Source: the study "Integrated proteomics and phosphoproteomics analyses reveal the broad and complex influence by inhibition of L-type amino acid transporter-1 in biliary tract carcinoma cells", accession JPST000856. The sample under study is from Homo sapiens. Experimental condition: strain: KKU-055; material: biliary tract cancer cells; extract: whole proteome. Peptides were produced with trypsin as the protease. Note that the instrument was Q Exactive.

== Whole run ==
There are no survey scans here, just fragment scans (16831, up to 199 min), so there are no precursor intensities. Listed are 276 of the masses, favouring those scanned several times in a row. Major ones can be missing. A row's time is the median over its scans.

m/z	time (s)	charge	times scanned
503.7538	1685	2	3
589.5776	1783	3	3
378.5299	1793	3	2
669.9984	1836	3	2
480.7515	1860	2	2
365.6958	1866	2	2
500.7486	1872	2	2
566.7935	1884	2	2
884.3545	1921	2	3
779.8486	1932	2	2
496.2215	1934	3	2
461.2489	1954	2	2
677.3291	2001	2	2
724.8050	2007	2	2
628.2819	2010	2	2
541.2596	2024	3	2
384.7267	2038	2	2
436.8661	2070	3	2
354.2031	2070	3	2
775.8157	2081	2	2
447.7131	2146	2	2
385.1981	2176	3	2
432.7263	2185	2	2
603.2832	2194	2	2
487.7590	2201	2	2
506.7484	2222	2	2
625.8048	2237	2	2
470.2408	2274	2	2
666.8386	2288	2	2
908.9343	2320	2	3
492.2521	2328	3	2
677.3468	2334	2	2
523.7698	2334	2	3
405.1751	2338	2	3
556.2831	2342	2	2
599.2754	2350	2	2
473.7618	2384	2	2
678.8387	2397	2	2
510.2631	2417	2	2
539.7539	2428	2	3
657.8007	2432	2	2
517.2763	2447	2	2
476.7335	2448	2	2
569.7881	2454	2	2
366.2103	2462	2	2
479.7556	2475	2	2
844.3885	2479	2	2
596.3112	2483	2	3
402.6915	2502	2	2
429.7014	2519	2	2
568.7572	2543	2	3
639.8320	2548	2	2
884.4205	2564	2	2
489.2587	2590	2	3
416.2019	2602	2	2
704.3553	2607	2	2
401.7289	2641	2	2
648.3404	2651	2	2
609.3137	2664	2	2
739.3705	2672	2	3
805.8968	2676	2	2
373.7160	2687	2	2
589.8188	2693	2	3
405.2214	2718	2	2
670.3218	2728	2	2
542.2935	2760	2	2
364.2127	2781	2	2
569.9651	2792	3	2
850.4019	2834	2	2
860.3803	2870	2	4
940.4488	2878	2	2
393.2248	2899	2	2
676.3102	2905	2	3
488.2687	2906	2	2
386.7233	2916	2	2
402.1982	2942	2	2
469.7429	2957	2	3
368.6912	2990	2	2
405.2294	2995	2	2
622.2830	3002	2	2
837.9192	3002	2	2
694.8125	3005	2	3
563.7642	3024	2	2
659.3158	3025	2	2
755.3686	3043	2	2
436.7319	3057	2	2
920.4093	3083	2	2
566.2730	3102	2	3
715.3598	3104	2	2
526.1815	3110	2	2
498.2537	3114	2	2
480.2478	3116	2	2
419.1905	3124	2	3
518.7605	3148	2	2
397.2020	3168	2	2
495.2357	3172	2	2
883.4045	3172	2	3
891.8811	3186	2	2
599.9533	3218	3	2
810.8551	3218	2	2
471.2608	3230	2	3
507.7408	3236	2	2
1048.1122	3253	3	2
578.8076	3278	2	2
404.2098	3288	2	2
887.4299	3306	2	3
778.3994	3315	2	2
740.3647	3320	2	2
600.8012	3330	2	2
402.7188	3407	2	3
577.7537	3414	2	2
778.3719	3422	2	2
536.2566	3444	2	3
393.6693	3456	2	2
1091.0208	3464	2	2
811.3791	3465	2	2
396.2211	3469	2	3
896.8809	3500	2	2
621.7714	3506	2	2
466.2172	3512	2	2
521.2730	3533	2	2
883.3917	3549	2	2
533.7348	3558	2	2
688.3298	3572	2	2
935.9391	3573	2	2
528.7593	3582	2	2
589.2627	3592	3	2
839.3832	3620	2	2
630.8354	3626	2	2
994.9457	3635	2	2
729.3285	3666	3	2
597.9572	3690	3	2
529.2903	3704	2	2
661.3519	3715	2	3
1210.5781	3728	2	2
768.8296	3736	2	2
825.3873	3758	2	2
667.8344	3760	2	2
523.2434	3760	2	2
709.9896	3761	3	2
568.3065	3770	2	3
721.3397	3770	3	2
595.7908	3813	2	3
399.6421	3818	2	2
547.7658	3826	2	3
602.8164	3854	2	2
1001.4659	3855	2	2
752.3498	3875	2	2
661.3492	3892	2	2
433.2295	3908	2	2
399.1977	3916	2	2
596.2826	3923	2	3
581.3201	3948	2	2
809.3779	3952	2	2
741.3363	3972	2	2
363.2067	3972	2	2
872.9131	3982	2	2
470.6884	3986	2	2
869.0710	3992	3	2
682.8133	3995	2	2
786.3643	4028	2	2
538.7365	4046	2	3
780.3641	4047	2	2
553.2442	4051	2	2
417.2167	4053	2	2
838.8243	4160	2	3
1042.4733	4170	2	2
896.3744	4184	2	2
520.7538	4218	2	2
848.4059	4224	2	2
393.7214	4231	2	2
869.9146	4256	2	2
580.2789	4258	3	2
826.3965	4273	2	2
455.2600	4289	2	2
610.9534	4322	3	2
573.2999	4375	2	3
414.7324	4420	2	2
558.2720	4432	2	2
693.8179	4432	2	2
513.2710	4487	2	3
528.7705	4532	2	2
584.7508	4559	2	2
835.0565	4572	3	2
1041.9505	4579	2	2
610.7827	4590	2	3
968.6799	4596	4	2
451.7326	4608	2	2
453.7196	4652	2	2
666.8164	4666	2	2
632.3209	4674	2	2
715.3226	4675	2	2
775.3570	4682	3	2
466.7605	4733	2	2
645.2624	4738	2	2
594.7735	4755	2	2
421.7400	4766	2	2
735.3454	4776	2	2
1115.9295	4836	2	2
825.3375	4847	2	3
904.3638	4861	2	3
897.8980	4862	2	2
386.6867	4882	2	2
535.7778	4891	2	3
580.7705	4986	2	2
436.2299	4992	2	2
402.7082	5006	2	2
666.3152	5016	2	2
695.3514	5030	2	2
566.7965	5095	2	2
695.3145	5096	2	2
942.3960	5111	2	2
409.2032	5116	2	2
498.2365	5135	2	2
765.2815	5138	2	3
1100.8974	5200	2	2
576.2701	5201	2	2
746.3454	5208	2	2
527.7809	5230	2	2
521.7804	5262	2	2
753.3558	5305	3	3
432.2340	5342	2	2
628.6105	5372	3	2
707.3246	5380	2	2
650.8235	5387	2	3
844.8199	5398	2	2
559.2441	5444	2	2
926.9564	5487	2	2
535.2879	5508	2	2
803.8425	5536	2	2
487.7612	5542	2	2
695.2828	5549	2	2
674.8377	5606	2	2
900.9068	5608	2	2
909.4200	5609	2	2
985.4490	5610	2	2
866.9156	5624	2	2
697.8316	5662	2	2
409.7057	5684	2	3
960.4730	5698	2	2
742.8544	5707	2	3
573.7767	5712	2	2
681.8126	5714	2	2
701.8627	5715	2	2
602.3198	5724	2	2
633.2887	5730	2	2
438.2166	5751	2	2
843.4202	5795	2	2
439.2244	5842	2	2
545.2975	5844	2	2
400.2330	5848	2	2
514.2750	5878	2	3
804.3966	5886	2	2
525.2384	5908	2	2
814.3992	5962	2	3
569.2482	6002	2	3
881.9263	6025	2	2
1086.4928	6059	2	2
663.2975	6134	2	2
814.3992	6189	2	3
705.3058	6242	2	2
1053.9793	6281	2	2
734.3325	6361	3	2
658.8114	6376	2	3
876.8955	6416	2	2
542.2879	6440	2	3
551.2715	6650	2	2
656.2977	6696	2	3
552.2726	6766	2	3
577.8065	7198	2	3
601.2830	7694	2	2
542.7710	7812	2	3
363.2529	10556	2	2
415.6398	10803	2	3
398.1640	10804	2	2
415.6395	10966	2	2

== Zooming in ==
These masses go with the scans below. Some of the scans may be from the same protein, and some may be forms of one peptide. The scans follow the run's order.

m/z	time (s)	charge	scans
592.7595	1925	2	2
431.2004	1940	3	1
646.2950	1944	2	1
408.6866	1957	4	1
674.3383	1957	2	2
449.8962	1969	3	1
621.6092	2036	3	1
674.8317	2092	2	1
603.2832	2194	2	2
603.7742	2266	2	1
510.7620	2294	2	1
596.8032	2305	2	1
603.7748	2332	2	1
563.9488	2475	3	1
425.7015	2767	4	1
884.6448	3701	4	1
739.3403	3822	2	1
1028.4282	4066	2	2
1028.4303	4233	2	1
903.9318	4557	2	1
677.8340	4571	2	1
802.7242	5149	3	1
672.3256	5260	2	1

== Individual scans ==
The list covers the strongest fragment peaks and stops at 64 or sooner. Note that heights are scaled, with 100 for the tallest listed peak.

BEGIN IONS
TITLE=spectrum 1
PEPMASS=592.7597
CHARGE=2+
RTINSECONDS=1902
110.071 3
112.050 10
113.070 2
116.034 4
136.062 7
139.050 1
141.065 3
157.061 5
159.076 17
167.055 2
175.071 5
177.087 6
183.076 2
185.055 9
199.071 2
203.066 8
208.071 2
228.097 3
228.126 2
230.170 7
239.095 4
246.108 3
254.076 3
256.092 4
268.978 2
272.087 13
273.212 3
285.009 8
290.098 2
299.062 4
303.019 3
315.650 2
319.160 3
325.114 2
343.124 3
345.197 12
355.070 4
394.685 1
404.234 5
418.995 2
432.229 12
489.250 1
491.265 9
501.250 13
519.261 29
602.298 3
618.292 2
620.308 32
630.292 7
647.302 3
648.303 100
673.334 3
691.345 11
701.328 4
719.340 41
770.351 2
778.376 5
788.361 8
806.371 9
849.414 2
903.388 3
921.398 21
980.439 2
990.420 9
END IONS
Annotation:
157.061,int SS-H2O
159.076,y2-H2O
175.071,int SS
177.087,y2
185.055,int SD-H2O
203.066,int SD
230.170,cleaved tag
246.108,y3-H2O
272.087,int SDS-H2O
290.098,int SDS
345.197,b1
404.234,a2
432.229,b2
491.265,a3
501.250,b3-H2O
519.261,b3
620.308,a4
630.292,b4-H2O
648.303,b4
691.345,a5
701.328,b5-H2O
719.340,b5
778.376,a6
788.361,b6-H2O
806.371,b6
903.388,b7-H2O
921.398,b7
990.420,b8-H2O
Best hit: [TMT6plex]-DSSEASDSAS
Assignment confidence: 99%
Competing matches: -
Source protein: N-alpha-acetyltransferase 10 (NAA10, P41227)

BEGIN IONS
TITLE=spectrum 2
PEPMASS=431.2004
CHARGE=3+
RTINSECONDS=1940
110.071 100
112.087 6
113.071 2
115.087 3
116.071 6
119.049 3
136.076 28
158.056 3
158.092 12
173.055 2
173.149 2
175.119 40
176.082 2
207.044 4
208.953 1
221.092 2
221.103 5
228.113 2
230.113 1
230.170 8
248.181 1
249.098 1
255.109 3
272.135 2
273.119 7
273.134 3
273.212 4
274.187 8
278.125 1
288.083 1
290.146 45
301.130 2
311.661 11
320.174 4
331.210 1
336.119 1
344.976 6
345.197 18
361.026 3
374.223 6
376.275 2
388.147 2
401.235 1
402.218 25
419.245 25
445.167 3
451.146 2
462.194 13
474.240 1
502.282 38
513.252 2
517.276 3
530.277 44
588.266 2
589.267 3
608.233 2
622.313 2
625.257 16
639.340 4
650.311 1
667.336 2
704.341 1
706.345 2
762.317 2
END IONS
Annotation:
110.071,immonium H
112.087,immonium R-NH3
136.076,immonium Y
158.092,y1-NH3
173.055,int GD
175.119,y1
221.092,int YG
230.170,cleaved tag
272.135,y2-H2O
273.119,y2-NH3
273.134,int HY-CO
288.083,int GDD
290.146,y2
301.130,int HY
336.119,int YGD
345.197,b1
374.223,a2
388.147,y3-NH3
402.218,b2
445.167,y4-NH3
451.146,int YGDD
462.194,y4
502.282,a3
513.252,b3-NH3
530.277,b3
608.233,y5-NH3
625.257,y5
639.340,a4
650.311,b4-NH3
667.336,b4
762.317,y6
Best hit: [TMT6plex]-DGQHYGDDR
Assignment confidence: 99%
Competing matches: -
Source protein: Scaffold attachment factor B2 (SAFB2, Q14151)

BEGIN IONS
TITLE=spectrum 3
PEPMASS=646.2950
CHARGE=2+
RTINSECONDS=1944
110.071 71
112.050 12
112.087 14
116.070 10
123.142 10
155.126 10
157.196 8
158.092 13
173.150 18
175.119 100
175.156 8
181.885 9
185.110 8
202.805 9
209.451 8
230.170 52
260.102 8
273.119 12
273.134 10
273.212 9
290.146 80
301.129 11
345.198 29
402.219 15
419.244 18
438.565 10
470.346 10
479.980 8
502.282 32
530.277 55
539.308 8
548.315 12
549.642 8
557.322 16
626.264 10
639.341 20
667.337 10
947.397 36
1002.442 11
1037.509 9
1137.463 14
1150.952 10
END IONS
The same neutral mass as scan 2, in a different charge state and at about the same time. The peaks in common include scan 2's b1, b2, b3, b4, y1 and y2.
Annotation:
110.071,immonium H
112.087,immonium R-NH3
158.092,y1-NH3
175.119,y1
230.170,cleaved tag
273.119,y2-NH3
273.134,int HY-CO
290.146,y2
301.129,int HY
345.198,b1
402.219,b2
502.282,a3
530.277,b3
639.341,a4
667.337,b4
947.397,y8
1002.442,b7
Best hit: [TMT6plex]-DGQHYGDDR
Assignment confidence: 98%
Competing matches: -
Source protein: Scaffold attachment factor B2 (SAFB2, Q14151)

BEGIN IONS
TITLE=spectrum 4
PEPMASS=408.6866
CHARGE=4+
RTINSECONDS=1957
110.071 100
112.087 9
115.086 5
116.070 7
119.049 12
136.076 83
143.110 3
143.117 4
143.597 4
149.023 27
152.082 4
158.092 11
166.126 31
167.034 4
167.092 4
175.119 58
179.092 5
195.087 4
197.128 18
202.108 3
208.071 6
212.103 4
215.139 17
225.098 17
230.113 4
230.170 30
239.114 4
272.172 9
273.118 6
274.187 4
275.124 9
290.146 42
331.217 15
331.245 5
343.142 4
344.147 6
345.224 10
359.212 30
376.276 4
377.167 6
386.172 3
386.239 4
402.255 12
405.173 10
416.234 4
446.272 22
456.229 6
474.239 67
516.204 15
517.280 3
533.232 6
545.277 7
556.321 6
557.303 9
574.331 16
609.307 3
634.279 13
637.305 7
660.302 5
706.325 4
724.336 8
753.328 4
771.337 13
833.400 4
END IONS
Annotation:
110.071,immonium H
112.087,immonium R-NH3
136.076,immonium Y
158.092,y1-NH3
175.119,y1
212.103,int TQ-H2O
225.098,int SH
230.113,int TQ
230.170,cleaved tag
239.114,int HT
273.118,y2-NH3
275.124,int HH
290.146,y2
331.217,a1
359.212,b1
377.167,y6-H2O²⁺
386.172,y6²⁺
405.173,y3
456.229,b2-H2O
474.239,b2
516.204,y4-NH3
533.232,y4
609.307,a3
634.279,y5
637.305,b3
706.325,b4-H2O
724.336,b4
753.328,y6-H2O
771.337,y6
Best hit: [TMT6plex]-EN[Deamidated]YSHHTQDDR
Assignment confidence: 99%
Competing matches: -
Source protein: TATA-binding protein-associated factor 2N (TAF15, Q92804)

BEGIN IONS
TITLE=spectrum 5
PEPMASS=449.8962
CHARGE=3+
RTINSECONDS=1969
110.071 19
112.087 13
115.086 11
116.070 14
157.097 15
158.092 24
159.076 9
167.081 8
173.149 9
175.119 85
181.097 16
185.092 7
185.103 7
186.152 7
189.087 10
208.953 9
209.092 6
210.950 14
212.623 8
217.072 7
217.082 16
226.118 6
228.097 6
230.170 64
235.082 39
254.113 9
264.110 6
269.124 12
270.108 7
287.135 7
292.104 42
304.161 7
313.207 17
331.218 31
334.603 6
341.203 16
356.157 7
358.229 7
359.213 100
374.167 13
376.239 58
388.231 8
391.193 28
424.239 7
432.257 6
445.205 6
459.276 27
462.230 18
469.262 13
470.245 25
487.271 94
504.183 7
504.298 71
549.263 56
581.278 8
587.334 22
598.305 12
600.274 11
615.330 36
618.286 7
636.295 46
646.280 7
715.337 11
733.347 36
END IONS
Annotation:
112.087,immonium R-NH3
157.097,int PS-CO
158.092,y1-NH3
159.076,int SA
167.081,int PS-H2O
175.119,y1
185.092,int PS
189.087,int SE-CO
217.082,int SE
226.118,int QP
230.170,cleaved tag
287.135,y2-NH3
304.161,y2
331.218,a1
359.213,b1
374.167,y3-NH3
391.193,y3
445.205,y4-NH3
459.276,a2
462.230,y4
469.262,b2-H2O
470.245,b2-NH3
487.271,b2
549.263,y5
587.334,a3
598.305,b3-NH3
615.330,b3
618.286,y6-H2O
636.295,y6
715.337,y7-H2O
733.347,y7
Best hit: [TMT6plex]-EQQPSSASER
Assignment confidence: 99%
Competing matches: -
Source protein: Nucleoprotein TPR (TPR, P12270)

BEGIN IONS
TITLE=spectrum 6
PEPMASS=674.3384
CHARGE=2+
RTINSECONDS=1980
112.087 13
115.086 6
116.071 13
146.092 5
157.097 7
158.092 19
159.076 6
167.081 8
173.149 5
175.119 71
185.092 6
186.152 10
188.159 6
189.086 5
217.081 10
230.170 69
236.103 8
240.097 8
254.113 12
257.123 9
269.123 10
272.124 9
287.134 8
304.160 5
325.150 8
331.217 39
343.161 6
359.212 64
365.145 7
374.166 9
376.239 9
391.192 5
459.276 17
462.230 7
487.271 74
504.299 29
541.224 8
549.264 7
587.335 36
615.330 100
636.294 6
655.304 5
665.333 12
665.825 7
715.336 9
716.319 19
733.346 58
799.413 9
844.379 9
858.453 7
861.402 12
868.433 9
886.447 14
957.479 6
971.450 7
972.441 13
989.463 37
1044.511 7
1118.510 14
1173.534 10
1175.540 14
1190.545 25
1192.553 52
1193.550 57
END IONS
Same neutral mass as scan 5, in a different charge state and at about the same time. The peaks in common include scan 5's b3, y1, y2, y3, y4, y5, y6 and y7.
Annotation:
112.087,immonium R-NH3
157.097,int PS-CO
158.092,y1-NH3
159.076,int SA
167.081,int PS-H2O
175.119,y1
185.092,int PS
189.086,int SE-CO
217.081,int SE
230.170,cleaved tag
254.113,int PSS-H2O
257.123,int QQ
272.124,int PSS
287.134,y2-NH3
304.160,y2
331.217,a1
343.161,int PSSA
359.212,b1
374.166,y3-NH3
391.192,y3
459.276,a2
462.230,y4
487.271,b2
549.264,y5
587.335,a3
615.330,b3
636.294,y6
665.333,prec-H2O²⁺
665.825,prec-NH3²⁺
715.336,y7-H2O
716.319,y7-NH3
733.346,y7
799.413,b5
844.379,y8-NH3
858.453,a6
861.402,y8
868.433,b6-H2O
886.447,b6
957.479,b7
971.450,y9-H2O
972.441,y9-NH3
989.463,y9
1044.511,b8
Best hit: [TMT6plex]-EQQPSSASER
Assignment confidence: 99%
Competing matches: -
Source protein: Nucleoprotein TPR (TPR, P12270)

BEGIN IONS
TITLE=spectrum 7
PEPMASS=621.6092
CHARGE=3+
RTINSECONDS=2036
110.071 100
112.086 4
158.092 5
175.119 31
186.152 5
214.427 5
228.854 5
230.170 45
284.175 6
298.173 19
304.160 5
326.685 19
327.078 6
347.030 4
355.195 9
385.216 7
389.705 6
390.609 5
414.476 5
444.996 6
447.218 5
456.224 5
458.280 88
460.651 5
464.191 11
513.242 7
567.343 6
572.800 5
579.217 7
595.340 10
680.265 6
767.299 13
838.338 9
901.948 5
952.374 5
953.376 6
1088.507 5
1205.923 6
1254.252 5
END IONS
Annotation:
110.071,immonium H
112.086,immonium R-NH3
158.092,y1-NH3
175.119,y1
230.170,cleaved tag
298.173,b2²⁺
304.160,y2
326.685,b3²⁺
355.195,b4²⁺
389.705,b5-H2O²⁺
447.218,b6-H2O²⁺
456.224,b6²⁺
458.280,b1
464.191,y3
513.242,b7²⁺
567.343,a2
579.217,y4
595.340,b2
680.265,y5
767.299,y6
838.338,y7
952.374,y8
Best hit: [TMT6plex]-K[Succinyl]HGGSDNASTDC[Carbamidomethyl]ER
Assignment confidence: 90%
Competing matches: -
Source protein: Nardilysin (NRDC, O43847)

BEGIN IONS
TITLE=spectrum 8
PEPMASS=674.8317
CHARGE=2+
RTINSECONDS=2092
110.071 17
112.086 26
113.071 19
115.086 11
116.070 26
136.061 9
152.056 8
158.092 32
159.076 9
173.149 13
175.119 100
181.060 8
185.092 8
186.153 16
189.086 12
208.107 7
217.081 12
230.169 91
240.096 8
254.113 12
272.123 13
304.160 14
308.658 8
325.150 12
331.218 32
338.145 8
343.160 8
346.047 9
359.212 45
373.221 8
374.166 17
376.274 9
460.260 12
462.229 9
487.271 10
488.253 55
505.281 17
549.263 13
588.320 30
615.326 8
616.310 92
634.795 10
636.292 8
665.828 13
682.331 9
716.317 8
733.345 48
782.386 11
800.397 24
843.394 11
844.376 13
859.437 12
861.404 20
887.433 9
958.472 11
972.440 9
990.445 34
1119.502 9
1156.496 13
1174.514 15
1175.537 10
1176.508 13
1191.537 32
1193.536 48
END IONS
Against scan 5, this peptide measures about 0.98 Da heavier. The peaks in common include scan 5's b1, y1, y2, y4, y5, y6 and y7. Shifted by that mass: scan 5's b2 to 488.253, b3 to 616.310.
Annotation:
112.086,immonium R-NH3
158.092,y1-NH3
159.076,int SA
175.119,y1
185.092,int PS
189.086,int SE-CO
217.081,int SE
230.169,cleaved tag
254.113,int PSS-H2O
272.123,int PSS
304.160,y2
331.218,a1
343.160,int PSSA
359.212,b1
374.166,y3-NH3
460.260,a2
462.229,y4
488.253,b2
549.263,y5
588.320,a3
616.310,b3
636.292,y6
665.828,prec-H2O²⁺
716.317,y7-NH3
733.345,y7
782.386,b5-H2O
800.397,b5
843.394,y8-H2O
844.376,y8-NH3
859.437,a6
861.404,y8
887.433,b6
958.472,b7
972.440,y9-H2O
990.445,y9
Best hit: [TMT6plex]-EQ[Deamidated]QPSSASER
Assignment confidence: 99%
Competing matches: -
Source protein: Nucleoprotein TPR (TPR, P12270)

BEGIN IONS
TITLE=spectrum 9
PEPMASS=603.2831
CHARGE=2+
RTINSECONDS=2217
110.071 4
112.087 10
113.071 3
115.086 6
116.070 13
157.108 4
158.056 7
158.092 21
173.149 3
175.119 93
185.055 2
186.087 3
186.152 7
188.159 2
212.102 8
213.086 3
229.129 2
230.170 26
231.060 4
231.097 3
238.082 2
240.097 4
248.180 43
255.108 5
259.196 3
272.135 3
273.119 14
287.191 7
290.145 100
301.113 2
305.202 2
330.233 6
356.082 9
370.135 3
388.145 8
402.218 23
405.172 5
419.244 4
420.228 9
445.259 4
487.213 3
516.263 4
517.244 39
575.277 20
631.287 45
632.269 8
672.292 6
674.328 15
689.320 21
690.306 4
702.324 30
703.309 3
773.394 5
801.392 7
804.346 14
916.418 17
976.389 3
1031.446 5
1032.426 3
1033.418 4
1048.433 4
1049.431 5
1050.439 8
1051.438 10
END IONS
Annotation:
112.087,immonium R-NH3
157.108,y1-H2O
158.092,y1-NH3
175.119,y1
186.087,int NA
230.170,cleaved tag
231.060,int DN[Deamidated]
259.196,a1
272.135,y2-H2O
273.119,y2-NH3
287.191,b1
290.145,y2
301.113,int N[Deamidated]NA
388.145,y3-NH3
402.218,b2
405.172,y3
487.213,y4-NH3
517.244,b3
575.277,y5
631.287,b4
672.292,y6-NH3
674.328,a5
689.320,y6
702.324,b5
773.394,a6
801.392,b6
804.346,y7
916.418,b7
1031.446,b8
Best hit: [TMT6plex]-GDN[Deamidated]NAVDDR
Assignment confidence: 98%
Competing matches: -
Source protein: Signal peptidase complex catalytic subunit SEC11A (SEC11A, P67812) (or a close relative)

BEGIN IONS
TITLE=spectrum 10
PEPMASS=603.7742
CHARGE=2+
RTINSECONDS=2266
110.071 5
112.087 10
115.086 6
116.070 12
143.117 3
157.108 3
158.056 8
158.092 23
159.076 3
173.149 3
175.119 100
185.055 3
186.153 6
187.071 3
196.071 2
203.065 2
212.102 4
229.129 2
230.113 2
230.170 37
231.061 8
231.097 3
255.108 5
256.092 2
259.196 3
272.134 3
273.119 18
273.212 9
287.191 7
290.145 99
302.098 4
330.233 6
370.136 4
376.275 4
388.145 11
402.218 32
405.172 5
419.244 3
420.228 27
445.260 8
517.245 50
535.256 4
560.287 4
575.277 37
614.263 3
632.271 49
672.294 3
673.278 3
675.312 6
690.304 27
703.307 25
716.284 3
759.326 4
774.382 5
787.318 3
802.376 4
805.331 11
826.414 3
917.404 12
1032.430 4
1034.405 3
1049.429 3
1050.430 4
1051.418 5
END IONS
Compared with scan 9, the neutral mass is about 0.98 Da heavier. Shared peaks include scan 9's b1, b2, b3, y1, y2, y3 and y5. Shifted by that mass: scan 9's b4 to 632.271, b5 to 703.307, b6 to 802.376, b7 to 917.404, b8 to 1032.430.
Annotation:
112.087,immonium R-NH3
157.108,y1-H2O
158.092,y1-NH3
159.076,int N[Deamidated]A-CO
175.119,y1
187.071,int N[Deamidated]A
203.065,int DN[Deamidated]-CO
230.170,cleaved tag
231.061,int DN[Deamidated]
259.196,a1
272.134,y2-H2O
273.119,y2-NH3
287.191,b1
290.145,y2
302.098,int N[Deamidated]N[Deamidated]A
388.145,y3-NH3
402.218,b2
405.172,y3
517.245,b3
575.277,y5
614.263,b4-H2O
632.271,b4
672.294,y6-H2O
673.278,y6-NH3
675.312,a5
690.304,y6
703.307,b5
774.382,a6
787.318,y7-H2O
802.376,b6
805.331,y7
917.404,b7
1032.430,b8
Best hit: [TMT6plex]-GDN[Deamidated]N[Deamidated]AVDDR
Assignment confidence: 99%
Competing matches: -
Source protein: Signal peptidase complex catalytic subunit SEC11A (SEC11A, P67812) (or a close relative)

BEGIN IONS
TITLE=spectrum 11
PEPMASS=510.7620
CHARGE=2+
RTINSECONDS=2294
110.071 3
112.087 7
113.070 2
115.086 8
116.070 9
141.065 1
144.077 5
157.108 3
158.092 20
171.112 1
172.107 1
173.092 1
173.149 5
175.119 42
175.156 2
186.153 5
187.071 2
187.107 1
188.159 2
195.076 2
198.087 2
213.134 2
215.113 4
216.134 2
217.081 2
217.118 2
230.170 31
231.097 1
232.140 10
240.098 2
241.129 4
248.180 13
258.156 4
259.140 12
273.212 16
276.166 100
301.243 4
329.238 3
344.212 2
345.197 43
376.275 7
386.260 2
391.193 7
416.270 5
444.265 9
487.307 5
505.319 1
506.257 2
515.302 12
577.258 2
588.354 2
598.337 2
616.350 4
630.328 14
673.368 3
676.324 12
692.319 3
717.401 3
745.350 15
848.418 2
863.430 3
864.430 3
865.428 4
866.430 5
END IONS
Annotation:
112.087,immonium R-NH3
157.108,y1-H2O
158.092,y1-NH3
171.112,int VA
175.119,y1
187.071,int AD
217.081,int DT
230.170,cleaved tag
258.156,y2-H2O
259.140,y2-NH3
276.166,y2
345.197,b1
391.193,y3
416.270,a2
444.265,b2
487.307,a3
515.302,b3
577.258,y5
630.328,b4
676.324,y6
745.350,b5
Best hit: [TMT6plex]-N[Deamidated]VADDTR
Assignment confidence: 99%
Competing matches: -
Source protein: Serine/arginine-rich splicing factor 10 (SRSF10, O75494)

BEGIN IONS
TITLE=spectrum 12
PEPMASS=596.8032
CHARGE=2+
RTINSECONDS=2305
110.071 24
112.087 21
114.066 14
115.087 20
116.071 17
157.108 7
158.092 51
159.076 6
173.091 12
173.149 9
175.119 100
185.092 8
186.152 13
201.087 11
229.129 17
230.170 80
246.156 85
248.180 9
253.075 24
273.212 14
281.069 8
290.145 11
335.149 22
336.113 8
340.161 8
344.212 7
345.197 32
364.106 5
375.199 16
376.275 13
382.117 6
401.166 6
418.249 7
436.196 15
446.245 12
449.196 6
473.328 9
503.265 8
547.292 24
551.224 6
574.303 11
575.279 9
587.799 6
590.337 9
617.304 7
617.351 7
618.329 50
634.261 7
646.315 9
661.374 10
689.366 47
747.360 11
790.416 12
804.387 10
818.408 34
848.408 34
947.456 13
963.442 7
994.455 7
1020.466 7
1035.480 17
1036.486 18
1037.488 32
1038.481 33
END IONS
Annotation:
112.087,immonium R-NH3
157.108,y1-H2O
158.092,y1-NH3
175.119,y1
229.129,y2-NH3
230.170,cleaved tag
246.156,y2
375.199,y3
401.166,int AEAE
547.292,b2
575.279,y5
587.799,prec-H2O²⁺
590.337,a3
618.329,b3
646.315,y6
790.416,a5
818.408,b5
947.456,b6
Best hit: [TMT6plex]-WMAEAEAR
Assignment confidence: 99%
Competing matches: -
Source protein: POU domain, class 6, transcription factor 2 (POU6F2, P78424)

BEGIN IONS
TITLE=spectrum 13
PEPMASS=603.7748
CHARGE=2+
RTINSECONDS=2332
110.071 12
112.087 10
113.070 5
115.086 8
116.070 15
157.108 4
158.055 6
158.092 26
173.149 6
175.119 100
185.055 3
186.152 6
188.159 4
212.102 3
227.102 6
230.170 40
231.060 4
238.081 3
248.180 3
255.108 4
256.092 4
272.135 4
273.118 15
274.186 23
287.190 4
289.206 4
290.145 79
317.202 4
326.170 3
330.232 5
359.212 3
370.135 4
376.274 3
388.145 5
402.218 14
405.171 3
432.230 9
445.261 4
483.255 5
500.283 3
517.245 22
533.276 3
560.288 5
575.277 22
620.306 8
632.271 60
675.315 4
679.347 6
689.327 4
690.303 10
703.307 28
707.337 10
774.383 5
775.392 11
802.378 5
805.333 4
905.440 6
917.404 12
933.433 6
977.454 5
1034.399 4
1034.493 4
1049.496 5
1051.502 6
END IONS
The same precursor as scan 10. The peaks in common include that scan's b6, b7, y1, y2, y3, y5, y6 and y7.
Annotation:
112.087,immonium R-NH3
157.108,y1-H2O
158.092,y1-NH3
175.119,y1
230.170,cleaved tag
231.060,int DN[Deamidated]
272.135,y2-H2O
273.118,y2-NH3
287.190,b1
290.145,y2
388.145,y3-NH3
402.218,b2
405.171,y3
517.245,b3
575.277,y5
632.271,b4
675.315,a5
690.303,y6
703.307,b5
774.383,a6
802.378,b6
805.333,y7
917.404,b7
Best hit: [TMT6plex]-GDN[Deamidated]N[Deamidated]AVDDR
Assignment confidence: 99%
Competing matches: -
Source protein: Signal peptidase complex catalytic subunit SEC11A (SEC11A, P67812) (or a close relative)

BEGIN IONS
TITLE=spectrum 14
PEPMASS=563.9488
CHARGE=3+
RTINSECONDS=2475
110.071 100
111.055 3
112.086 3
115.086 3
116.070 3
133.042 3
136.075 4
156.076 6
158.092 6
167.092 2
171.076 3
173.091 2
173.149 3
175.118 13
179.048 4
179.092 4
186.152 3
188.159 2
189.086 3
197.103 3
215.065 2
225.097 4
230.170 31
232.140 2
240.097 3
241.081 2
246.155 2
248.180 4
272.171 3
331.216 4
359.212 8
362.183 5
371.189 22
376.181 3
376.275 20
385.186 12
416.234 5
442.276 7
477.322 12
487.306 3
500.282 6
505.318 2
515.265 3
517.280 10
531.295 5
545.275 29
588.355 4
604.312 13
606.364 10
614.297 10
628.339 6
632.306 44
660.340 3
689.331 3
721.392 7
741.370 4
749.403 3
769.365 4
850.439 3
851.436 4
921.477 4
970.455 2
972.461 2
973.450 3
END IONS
Annotation:
110.071,immonium H
197.103,int SH-CO
225.097,int SH
230.170,cleaved tag
331.216,a1
359.212,b1
376.181,b5-H2O²⁺
376.275,y1
385.186,b5²⁺
416.234,b2
477.322,y2
517.280,a3
545.275,b3
588.355,y3-H2O
604.312,a4
606.364,y3
614.297,b4-H2O
632.306,b4
721.392,y4
741.370,a5
769.365,b5
850.439,y5
851.436,y5 13C
921.477,y6
Best hit: [TMT6plex]-EGESHAEN[Deamidated]ETK[TMT6plex]
Assignment confidence: 99%
Competing matches: -
Source protein: Caveolae-associated protein 2 (CAVIN2, O95810)

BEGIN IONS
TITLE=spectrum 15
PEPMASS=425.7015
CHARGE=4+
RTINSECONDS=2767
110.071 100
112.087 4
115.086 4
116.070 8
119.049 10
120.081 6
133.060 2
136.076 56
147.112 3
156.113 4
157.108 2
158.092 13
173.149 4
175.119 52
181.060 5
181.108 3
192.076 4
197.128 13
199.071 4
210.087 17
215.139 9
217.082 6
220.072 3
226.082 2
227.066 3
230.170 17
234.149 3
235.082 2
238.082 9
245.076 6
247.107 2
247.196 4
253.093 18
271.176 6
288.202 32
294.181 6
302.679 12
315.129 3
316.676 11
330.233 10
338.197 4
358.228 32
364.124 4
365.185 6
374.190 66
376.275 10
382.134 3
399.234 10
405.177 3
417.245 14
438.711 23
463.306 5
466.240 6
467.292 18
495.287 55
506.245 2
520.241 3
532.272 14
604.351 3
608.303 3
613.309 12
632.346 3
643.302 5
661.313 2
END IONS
Annotation:
110.071,immonium H
112.087,immonium R-NH3
136.076,immonium Y
157.108,y1-H2O
158.092,y1-NH3
175.119,y1
217.082,int DE-CO
227.066,int DE-H2O
230.170,cleaved tag
245.076,int DE
253.093,int HD
271.176,y2-NH3
288.202,y2
316.676,b3²⁺
330.233,a1
358.228,b1
364.124,int HDE-H2O
365.185,b4-H2O²⁺
374.190,b4²⁺
382.134,int HDE
399.234,y3-H2O
417.245,y3
438.711,b5²⁺
467.292,a2
495.287,b2
520.241,b6²⁺
532.272,y4
604.351,a3
632.346,b3
643.302,y5-H2O
661.313,y5
Best hit: [TMT6plex]-QHHDEYEDEIR
Assignment confidence: 99%
Competing matches: -
Source protein: Carboxypeptidase D (CPD, O75976)

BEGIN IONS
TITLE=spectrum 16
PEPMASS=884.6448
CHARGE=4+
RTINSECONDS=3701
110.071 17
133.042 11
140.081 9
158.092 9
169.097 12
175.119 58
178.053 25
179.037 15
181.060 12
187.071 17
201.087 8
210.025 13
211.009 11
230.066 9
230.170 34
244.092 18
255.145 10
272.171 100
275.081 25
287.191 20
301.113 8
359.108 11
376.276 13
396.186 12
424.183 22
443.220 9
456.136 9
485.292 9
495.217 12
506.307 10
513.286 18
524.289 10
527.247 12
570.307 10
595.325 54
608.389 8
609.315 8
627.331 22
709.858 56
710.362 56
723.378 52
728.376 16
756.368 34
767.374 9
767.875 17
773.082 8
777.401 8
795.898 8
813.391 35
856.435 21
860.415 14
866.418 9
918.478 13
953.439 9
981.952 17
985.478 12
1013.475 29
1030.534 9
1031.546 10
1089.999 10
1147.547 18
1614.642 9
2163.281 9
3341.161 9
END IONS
Annotation:
133.042,immonium C(cam)
158.092,y1-NH3
169.097,int AP
175.119,y1
187.071,int EG
201.087,int AE
230.170,cleaved tag
244.092,int QN[Deamidated]
255.145,y2-NH3
272.171,y2
275.081,int C[Carbamidomethyl]GG
287.191,b1
301.113,int GQN[Deamidated]
485.292,a3
513.286,b3
524.289,y10²⁺
570.307,b4
595.325,y12²⁺
609.315,b5-H2O
627.331,b5
709.858,y15²⁺
710.362,y15²⁺ 13C
723.378,y7
728.376,a6
756.368,b6
767.374,y16²⁺
813.391,b7
866.418,b8-H2O
985.478,a9
1013.475,b9
1030.534,y10-NH3
1031.546,y10-NH3 13C
Best hit: [TMT6plex]-GPEGGEGAEC[Carbamidomethyl]GGASEGGEGQN[Deamidated]GGDAAPARPPAGEPR
Assignment confidence: 40%
Competing matches: none of these [60%]
Source protein: Zinc finger protein 579 (ZNF579, Q8NAF0), if the peptide is right

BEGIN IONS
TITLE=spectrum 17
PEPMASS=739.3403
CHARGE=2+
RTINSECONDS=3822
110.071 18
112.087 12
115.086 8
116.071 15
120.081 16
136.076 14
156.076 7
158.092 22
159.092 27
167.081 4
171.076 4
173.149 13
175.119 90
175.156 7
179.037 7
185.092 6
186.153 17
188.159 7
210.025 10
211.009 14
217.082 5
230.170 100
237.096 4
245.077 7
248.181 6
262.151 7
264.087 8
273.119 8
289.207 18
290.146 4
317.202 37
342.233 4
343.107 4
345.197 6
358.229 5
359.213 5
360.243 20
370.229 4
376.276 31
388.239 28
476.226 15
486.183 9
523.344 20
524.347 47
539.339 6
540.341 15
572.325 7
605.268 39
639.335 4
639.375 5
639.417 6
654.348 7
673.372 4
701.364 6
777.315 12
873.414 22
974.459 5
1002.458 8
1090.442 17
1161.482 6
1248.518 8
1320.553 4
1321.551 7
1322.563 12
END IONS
Annotation:
112.087,immonium R-NH3
158.092,y1-NH3
159.092,immonium W
167.081,int PS-H2O
175.119,y1
185.092,int PS
217.082,int SE
230.170,cleaved tag
245.077,int DE
273.119,y2-NH3
289.207,a1
290.146,y2
317.202,b1
360.243,a2
370.229,b2-H2O
388.239,b2
476.226,y3
486.183,int PSEGD
572.325,b4
605.268,y4
673.372,a5
701.364,b5
777.315,y6
873.414,b7
974.459,a8
1002.458,b8
1090.442,y9
1161.482,y10
Best hit: [TMT6plex]-SAPSEGDEWDR
Assignment confidence: 99%
Competing matches: -
Source protein: Cerebral cavernous malformations 2 protein (CCM2, Q9BSQ5)

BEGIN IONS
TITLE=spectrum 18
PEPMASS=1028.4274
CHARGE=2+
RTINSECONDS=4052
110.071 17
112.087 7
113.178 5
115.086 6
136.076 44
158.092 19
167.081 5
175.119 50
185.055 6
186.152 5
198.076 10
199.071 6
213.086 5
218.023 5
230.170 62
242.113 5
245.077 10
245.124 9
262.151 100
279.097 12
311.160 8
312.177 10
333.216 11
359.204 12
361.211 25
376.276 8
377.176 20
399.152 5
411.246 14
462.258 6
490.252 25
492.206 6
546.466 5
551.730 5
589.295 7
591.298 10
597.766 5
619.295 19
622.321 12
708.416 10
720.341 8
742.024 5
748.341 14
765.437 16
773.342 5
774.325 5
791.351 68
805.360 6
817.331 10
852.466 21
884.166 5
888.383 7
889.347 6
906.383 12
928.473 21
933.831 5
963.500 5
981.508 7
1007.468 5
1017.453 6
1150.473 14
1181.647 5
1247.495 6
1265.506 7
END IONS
Annotation:
112.087,immonium R-NH3
158.092,y1-NH3
175.119,y1
230.170,cleaved tag
245.077,int ED
245.124,y2-NH3
262.151,y2
333.216,a1
361.211,b1
377.176,y3
462.258,a2
490.252,b2
492.206,y4
591.298,a3
619.295,b3
720.341,a4
748.341,b4
773.342,y7-H2O
774.325,y7-NH3
791.351,y7
805.360,b5
889.347,y8-NH3
906.383,y8
1150.473,b8
1247.495,b9-H2O
1265.506,b9
Best hit: [TMT6plex]-MEEEGTEDN[Deamidated]GLEDDSR
Assignment confidence: 90%
Competing matches: -
Source protein: Scaffold attachment factor B2 (SAFB2, Q14151)

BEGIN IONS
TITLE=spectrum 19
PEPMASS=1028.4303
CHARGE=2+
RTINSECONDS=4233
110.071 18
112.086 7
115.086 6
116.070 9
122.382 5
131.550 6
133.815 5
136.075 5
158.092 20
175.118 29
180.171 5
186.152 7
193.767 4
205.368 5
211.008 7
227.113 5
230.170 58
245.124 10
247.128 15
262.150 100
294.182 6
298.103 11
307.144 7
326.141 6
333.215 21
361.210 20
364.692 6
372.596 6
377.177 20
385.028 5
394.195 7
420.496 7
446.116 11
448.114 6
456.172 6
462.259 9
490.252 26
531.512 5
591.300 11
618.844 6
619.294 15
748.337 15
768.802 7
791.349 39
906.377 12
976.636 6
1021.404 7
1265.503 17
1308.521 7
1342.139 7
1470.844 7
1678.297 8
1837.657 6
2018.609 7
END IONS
The same precursor as scan 18, but 3 min later. Shared peaks include that scan's b3, b4, b9, y1, y2, y3, y7 and y8.
Annotation:
112.086,immonium R-NH3
158.092,y1-NH3
175.118,y1
230.170,cleaved tag
245.124,y2-NH3
262.150,y2
333.215,a1
361.210,b1
377.177,y3
462.259,a2
490.252,b2
591.300,a3
619.294,b3
748.337,b4
791.349,y7
906.377,y8
1021.404,y9
1265.503,b9
1308.521,y12
Best hit: [TMT6plex]-MEEEGTEDN[Deamidated]GLEDDSR
Assignment confidence: 99%
Competing matches: -
Source protein: Scaffold attachment factor B2 (SAFB2, Q14151)

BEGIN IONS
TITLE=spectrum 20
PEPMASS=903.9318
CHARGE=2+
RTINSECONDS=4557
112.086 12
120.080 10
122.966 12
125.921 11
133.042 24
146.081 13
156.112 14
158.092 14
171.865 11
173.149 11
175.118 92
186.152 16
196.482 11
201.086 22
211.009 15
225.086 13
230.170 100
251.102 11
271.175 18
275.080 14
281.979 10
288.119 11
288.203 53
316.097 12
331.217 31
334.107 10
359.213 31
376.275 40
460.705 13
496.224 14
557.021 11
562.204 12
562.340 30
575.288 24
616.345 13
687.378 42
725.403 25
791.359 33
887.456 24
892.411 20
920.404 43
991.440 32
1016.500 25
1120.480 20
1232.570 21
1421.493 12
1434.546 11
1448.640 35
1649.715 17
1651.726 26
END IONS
Annotation:
112.086,immonium R-NH3
158.092,y1-NH3
175.118,y1
201.086,int EA
230.170,cleaved tag
271.175,y2-NH3
288.203,y2
331.217,a1
359.213,b1
575.288,b3
616.345,y6
687.378,y7
791.359,b5
887.456,y9
892.411,a6
920.404,b6
991.440,b7
1016.500,y10
1120.480,b8
1232.570,y12
1448.640,y14
Best hit: [TMT6plex]-ESESEEAEAGAAELR
Assignment confidence: 99%
Competing matches: -
Source protein: Zinc finger protein 579 (ZNF579, Q8NAF0)

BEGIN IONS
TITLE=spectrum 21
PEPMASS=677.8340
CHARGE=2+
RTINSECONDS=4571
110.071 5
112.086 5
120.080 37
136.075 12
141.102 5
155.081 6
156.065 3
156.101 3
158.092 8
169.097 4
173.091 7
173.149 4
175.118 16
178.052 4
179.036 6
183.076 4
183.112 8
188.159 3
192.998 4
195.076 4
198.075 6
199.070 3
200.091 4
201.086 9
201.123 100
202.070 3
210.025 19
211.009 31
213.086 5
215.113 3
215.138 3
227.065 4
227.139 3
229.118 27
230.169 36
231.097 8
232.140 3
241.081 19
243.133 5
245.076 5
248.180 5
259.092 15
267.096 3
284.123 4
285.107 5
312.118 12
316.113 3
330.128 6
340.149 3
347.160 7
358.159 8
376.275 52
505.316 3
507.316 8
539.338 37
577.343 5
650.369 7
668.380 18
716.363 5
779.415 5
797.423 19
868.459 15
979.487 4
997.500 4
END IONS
Annotation:
136.075,immonium Y
173.091,int EA-CO
183.076,int EA-H2O
201.086,int EA
201.123,a2
215.138,int LE-CO
229.118,b2
230.169,cleaved tag
231.097,int EE-CO
241.081,int EE-H2O
243.133,int LE
259.092,int EE
312.118,int EEA-H2O
330.128,int EEA
340.149,b3-H2O
358.159,b3
376.275,y1
539.338,y2
650.369,y3-H2O
668.380,y3
779.415,y4-H2O
797.423,y4
868.459,y5
979.487,y6-H2O
997.500,y6
Best hit: DLEEAEEYK[TMT6plex]
Assignment confidence: 99%
Competing matches: -
Source protein: Tubulin-specific chaperone A (TBCA, O75347)

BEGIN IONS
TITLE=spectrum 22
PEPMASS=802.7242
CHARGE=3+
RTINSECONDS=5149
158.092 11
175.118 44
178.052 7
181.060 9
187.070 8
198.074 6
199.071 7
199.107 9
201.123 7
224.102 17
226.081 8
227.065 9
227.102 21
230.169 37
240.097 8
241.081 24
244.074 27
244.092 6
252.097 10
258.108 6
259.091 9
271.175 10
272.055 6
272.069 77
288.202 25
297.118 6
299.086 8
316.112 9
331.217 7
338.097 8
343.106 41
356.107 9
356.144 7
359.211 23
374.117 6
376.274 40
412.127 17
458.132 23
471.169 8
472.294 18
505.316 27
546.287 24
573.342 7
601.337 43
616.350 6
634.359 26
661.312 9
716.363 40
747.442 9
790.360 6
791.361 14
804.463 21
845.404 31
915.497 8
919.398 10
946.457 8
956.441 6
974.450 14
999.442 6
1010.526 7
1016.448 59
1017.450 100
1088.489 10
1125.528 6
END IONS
Annotation:
230.169,cleaved tag
331.217,a1
356.107,int EN[Deamidated]E-H2O
359.211,b1
374.117,int EN[Deamidated]E
376.274,y1
472.294,b2
505.316,y2
573.342,a3
601.337,b3
616.350,y3-H2O
634.359,y3
716.363,b4
747.442,y4
804.463,y5
845.404,b5
915.497,y6-NH3
946.457,a6
956.441,b6-H2O
974.450,b6
1088.489,b7
Best hit: [TMT6plex]-ELEN[Deamidated]EENQEEQGLEEK[TMT6plex]
Assignment confidence: 99%
Competing matches: -
Source protein: Protein NOXP20 (FAM114A1, Q8IWE2)

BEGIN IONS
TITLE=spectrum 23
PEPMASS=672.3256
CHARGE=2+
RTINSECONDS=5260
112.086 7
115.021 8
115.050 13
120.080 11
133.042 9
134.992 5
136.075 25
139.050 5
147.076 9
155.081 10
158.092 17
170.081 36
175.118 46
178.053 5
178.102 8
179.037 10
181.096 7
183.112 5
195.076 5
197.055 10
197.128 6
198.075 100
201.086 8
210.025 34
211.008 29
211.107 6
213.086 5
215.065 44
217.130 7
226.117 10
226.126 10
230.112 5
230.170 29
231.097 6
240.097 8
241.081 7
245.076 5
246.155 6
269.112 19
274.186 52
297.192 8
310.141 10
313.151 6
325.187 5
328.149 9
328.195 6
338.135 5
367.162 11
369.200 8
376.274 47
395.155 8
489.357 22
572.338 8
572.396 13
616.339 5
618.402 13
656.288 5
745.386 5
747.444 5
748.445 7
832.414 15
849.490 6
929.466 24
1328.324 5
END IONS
Annotation: no ion series assigned
Best hit: no confident match

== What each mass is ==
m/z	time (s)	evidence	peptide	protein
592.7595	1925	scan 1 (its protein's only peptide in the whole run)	[TMT6plex]-DSSEASDSAS	NAA10 (rests on one peptide)
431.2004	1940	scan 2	[TMT6plex]-DGQHYGDDR	SAFB2
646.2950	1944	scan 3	[TMT6plex]-DGQHYGDDR	SAFB2
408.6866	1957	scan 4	[TMT6plex]-EN[Deamidated]YSHHTQDDR	TAF15
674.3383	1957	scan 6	[TMT6plex]-EQQPSSASER	TPR
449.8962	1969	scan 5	[TMT6plex]-EQQPSSASER	TPR
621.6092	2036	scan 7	[TMT6plex]-K[Succinyl]HGGSDNASTDC[Carbamidomethyl]ER	NRDC
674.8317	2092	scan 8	[TMT6plex]-EQ[Deamidated]QPSSASER	TPR
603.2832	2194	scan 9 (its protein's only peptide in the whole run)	[TMT6plex]-GDN[Deamidated]NAVDDR	SEC11A (or a close relative) (rests on one peptide)
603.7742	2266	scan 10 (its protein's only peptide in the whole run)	[TMT6plex]-GDN[Deamidated]N[Deamidated]AVDDR	SEC11A (or a close relative) (rests on one peptide)
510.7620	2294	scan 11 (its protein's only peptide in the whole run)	[TMT6plex]-N[Deamidated]VADDTR	SRSF10 (rests on one peptide)
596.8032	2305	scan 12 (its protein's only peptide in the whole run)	[TMT6plex]-WMAEAEAR	POU6F2 (rests on one peptide)
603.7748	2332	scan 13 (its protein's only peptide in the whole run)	[TMT6plex]-GDN[Deamidated]N[Deamidated]AVDDR	SEC11A (or a close relative) (rests on one peptide)
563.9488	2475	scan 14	[TMT6plex]-EGESHAEN[Deamidated]ETK[TMT6plex]	CAVIN2
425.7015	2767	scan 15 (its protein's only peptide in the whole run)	[TMT6plex]-QHHDEYEDEIR	CPD (rests on one peptide)
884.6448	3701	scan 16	[TMT6plex]-GPEGGEGAEC[Carbamidomethyl]GGASEGGEGQN[Deamidated]GGDAAPARPPAGEPR (only a guess)	ZNF579, if the peptide is right
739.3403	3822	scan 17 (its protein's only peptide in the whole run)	[TMT6plex]-SAPSEGDEWDR	CCM2 (rests on one peptide)
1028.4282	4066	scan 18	[TMT6plex]-MEEEGTEDN[Deamidated]GLEDDSR	SAFB2
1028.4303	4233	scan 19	[TMT6plex]-MEEEGTEDN[Deamidated]GLEDDSR	SAFB2
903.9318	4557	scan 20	[TMT6plex]-ESESEEAEAGAAELR	ZNF579
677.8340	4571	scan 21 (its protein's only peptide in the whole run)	DLEEAEEYK[TMT6plex]	TBCA (rests on one peptide)
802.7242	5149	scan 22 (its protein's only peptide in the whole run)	[TMT6plex]-ELEN[Deamidated]EENQEEQGLEEK[TMT6plex]	FAM114A1 (rests on one peptide)
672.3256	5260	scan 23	unassigned	-

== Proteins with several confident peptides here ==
- Scans 2, 3, 18 and 19: 2 peptides of Scaffold attachment factor B2 (SAFB2, Q14151). These scans cover residues 95-110 and 796-804 of its 953 residues.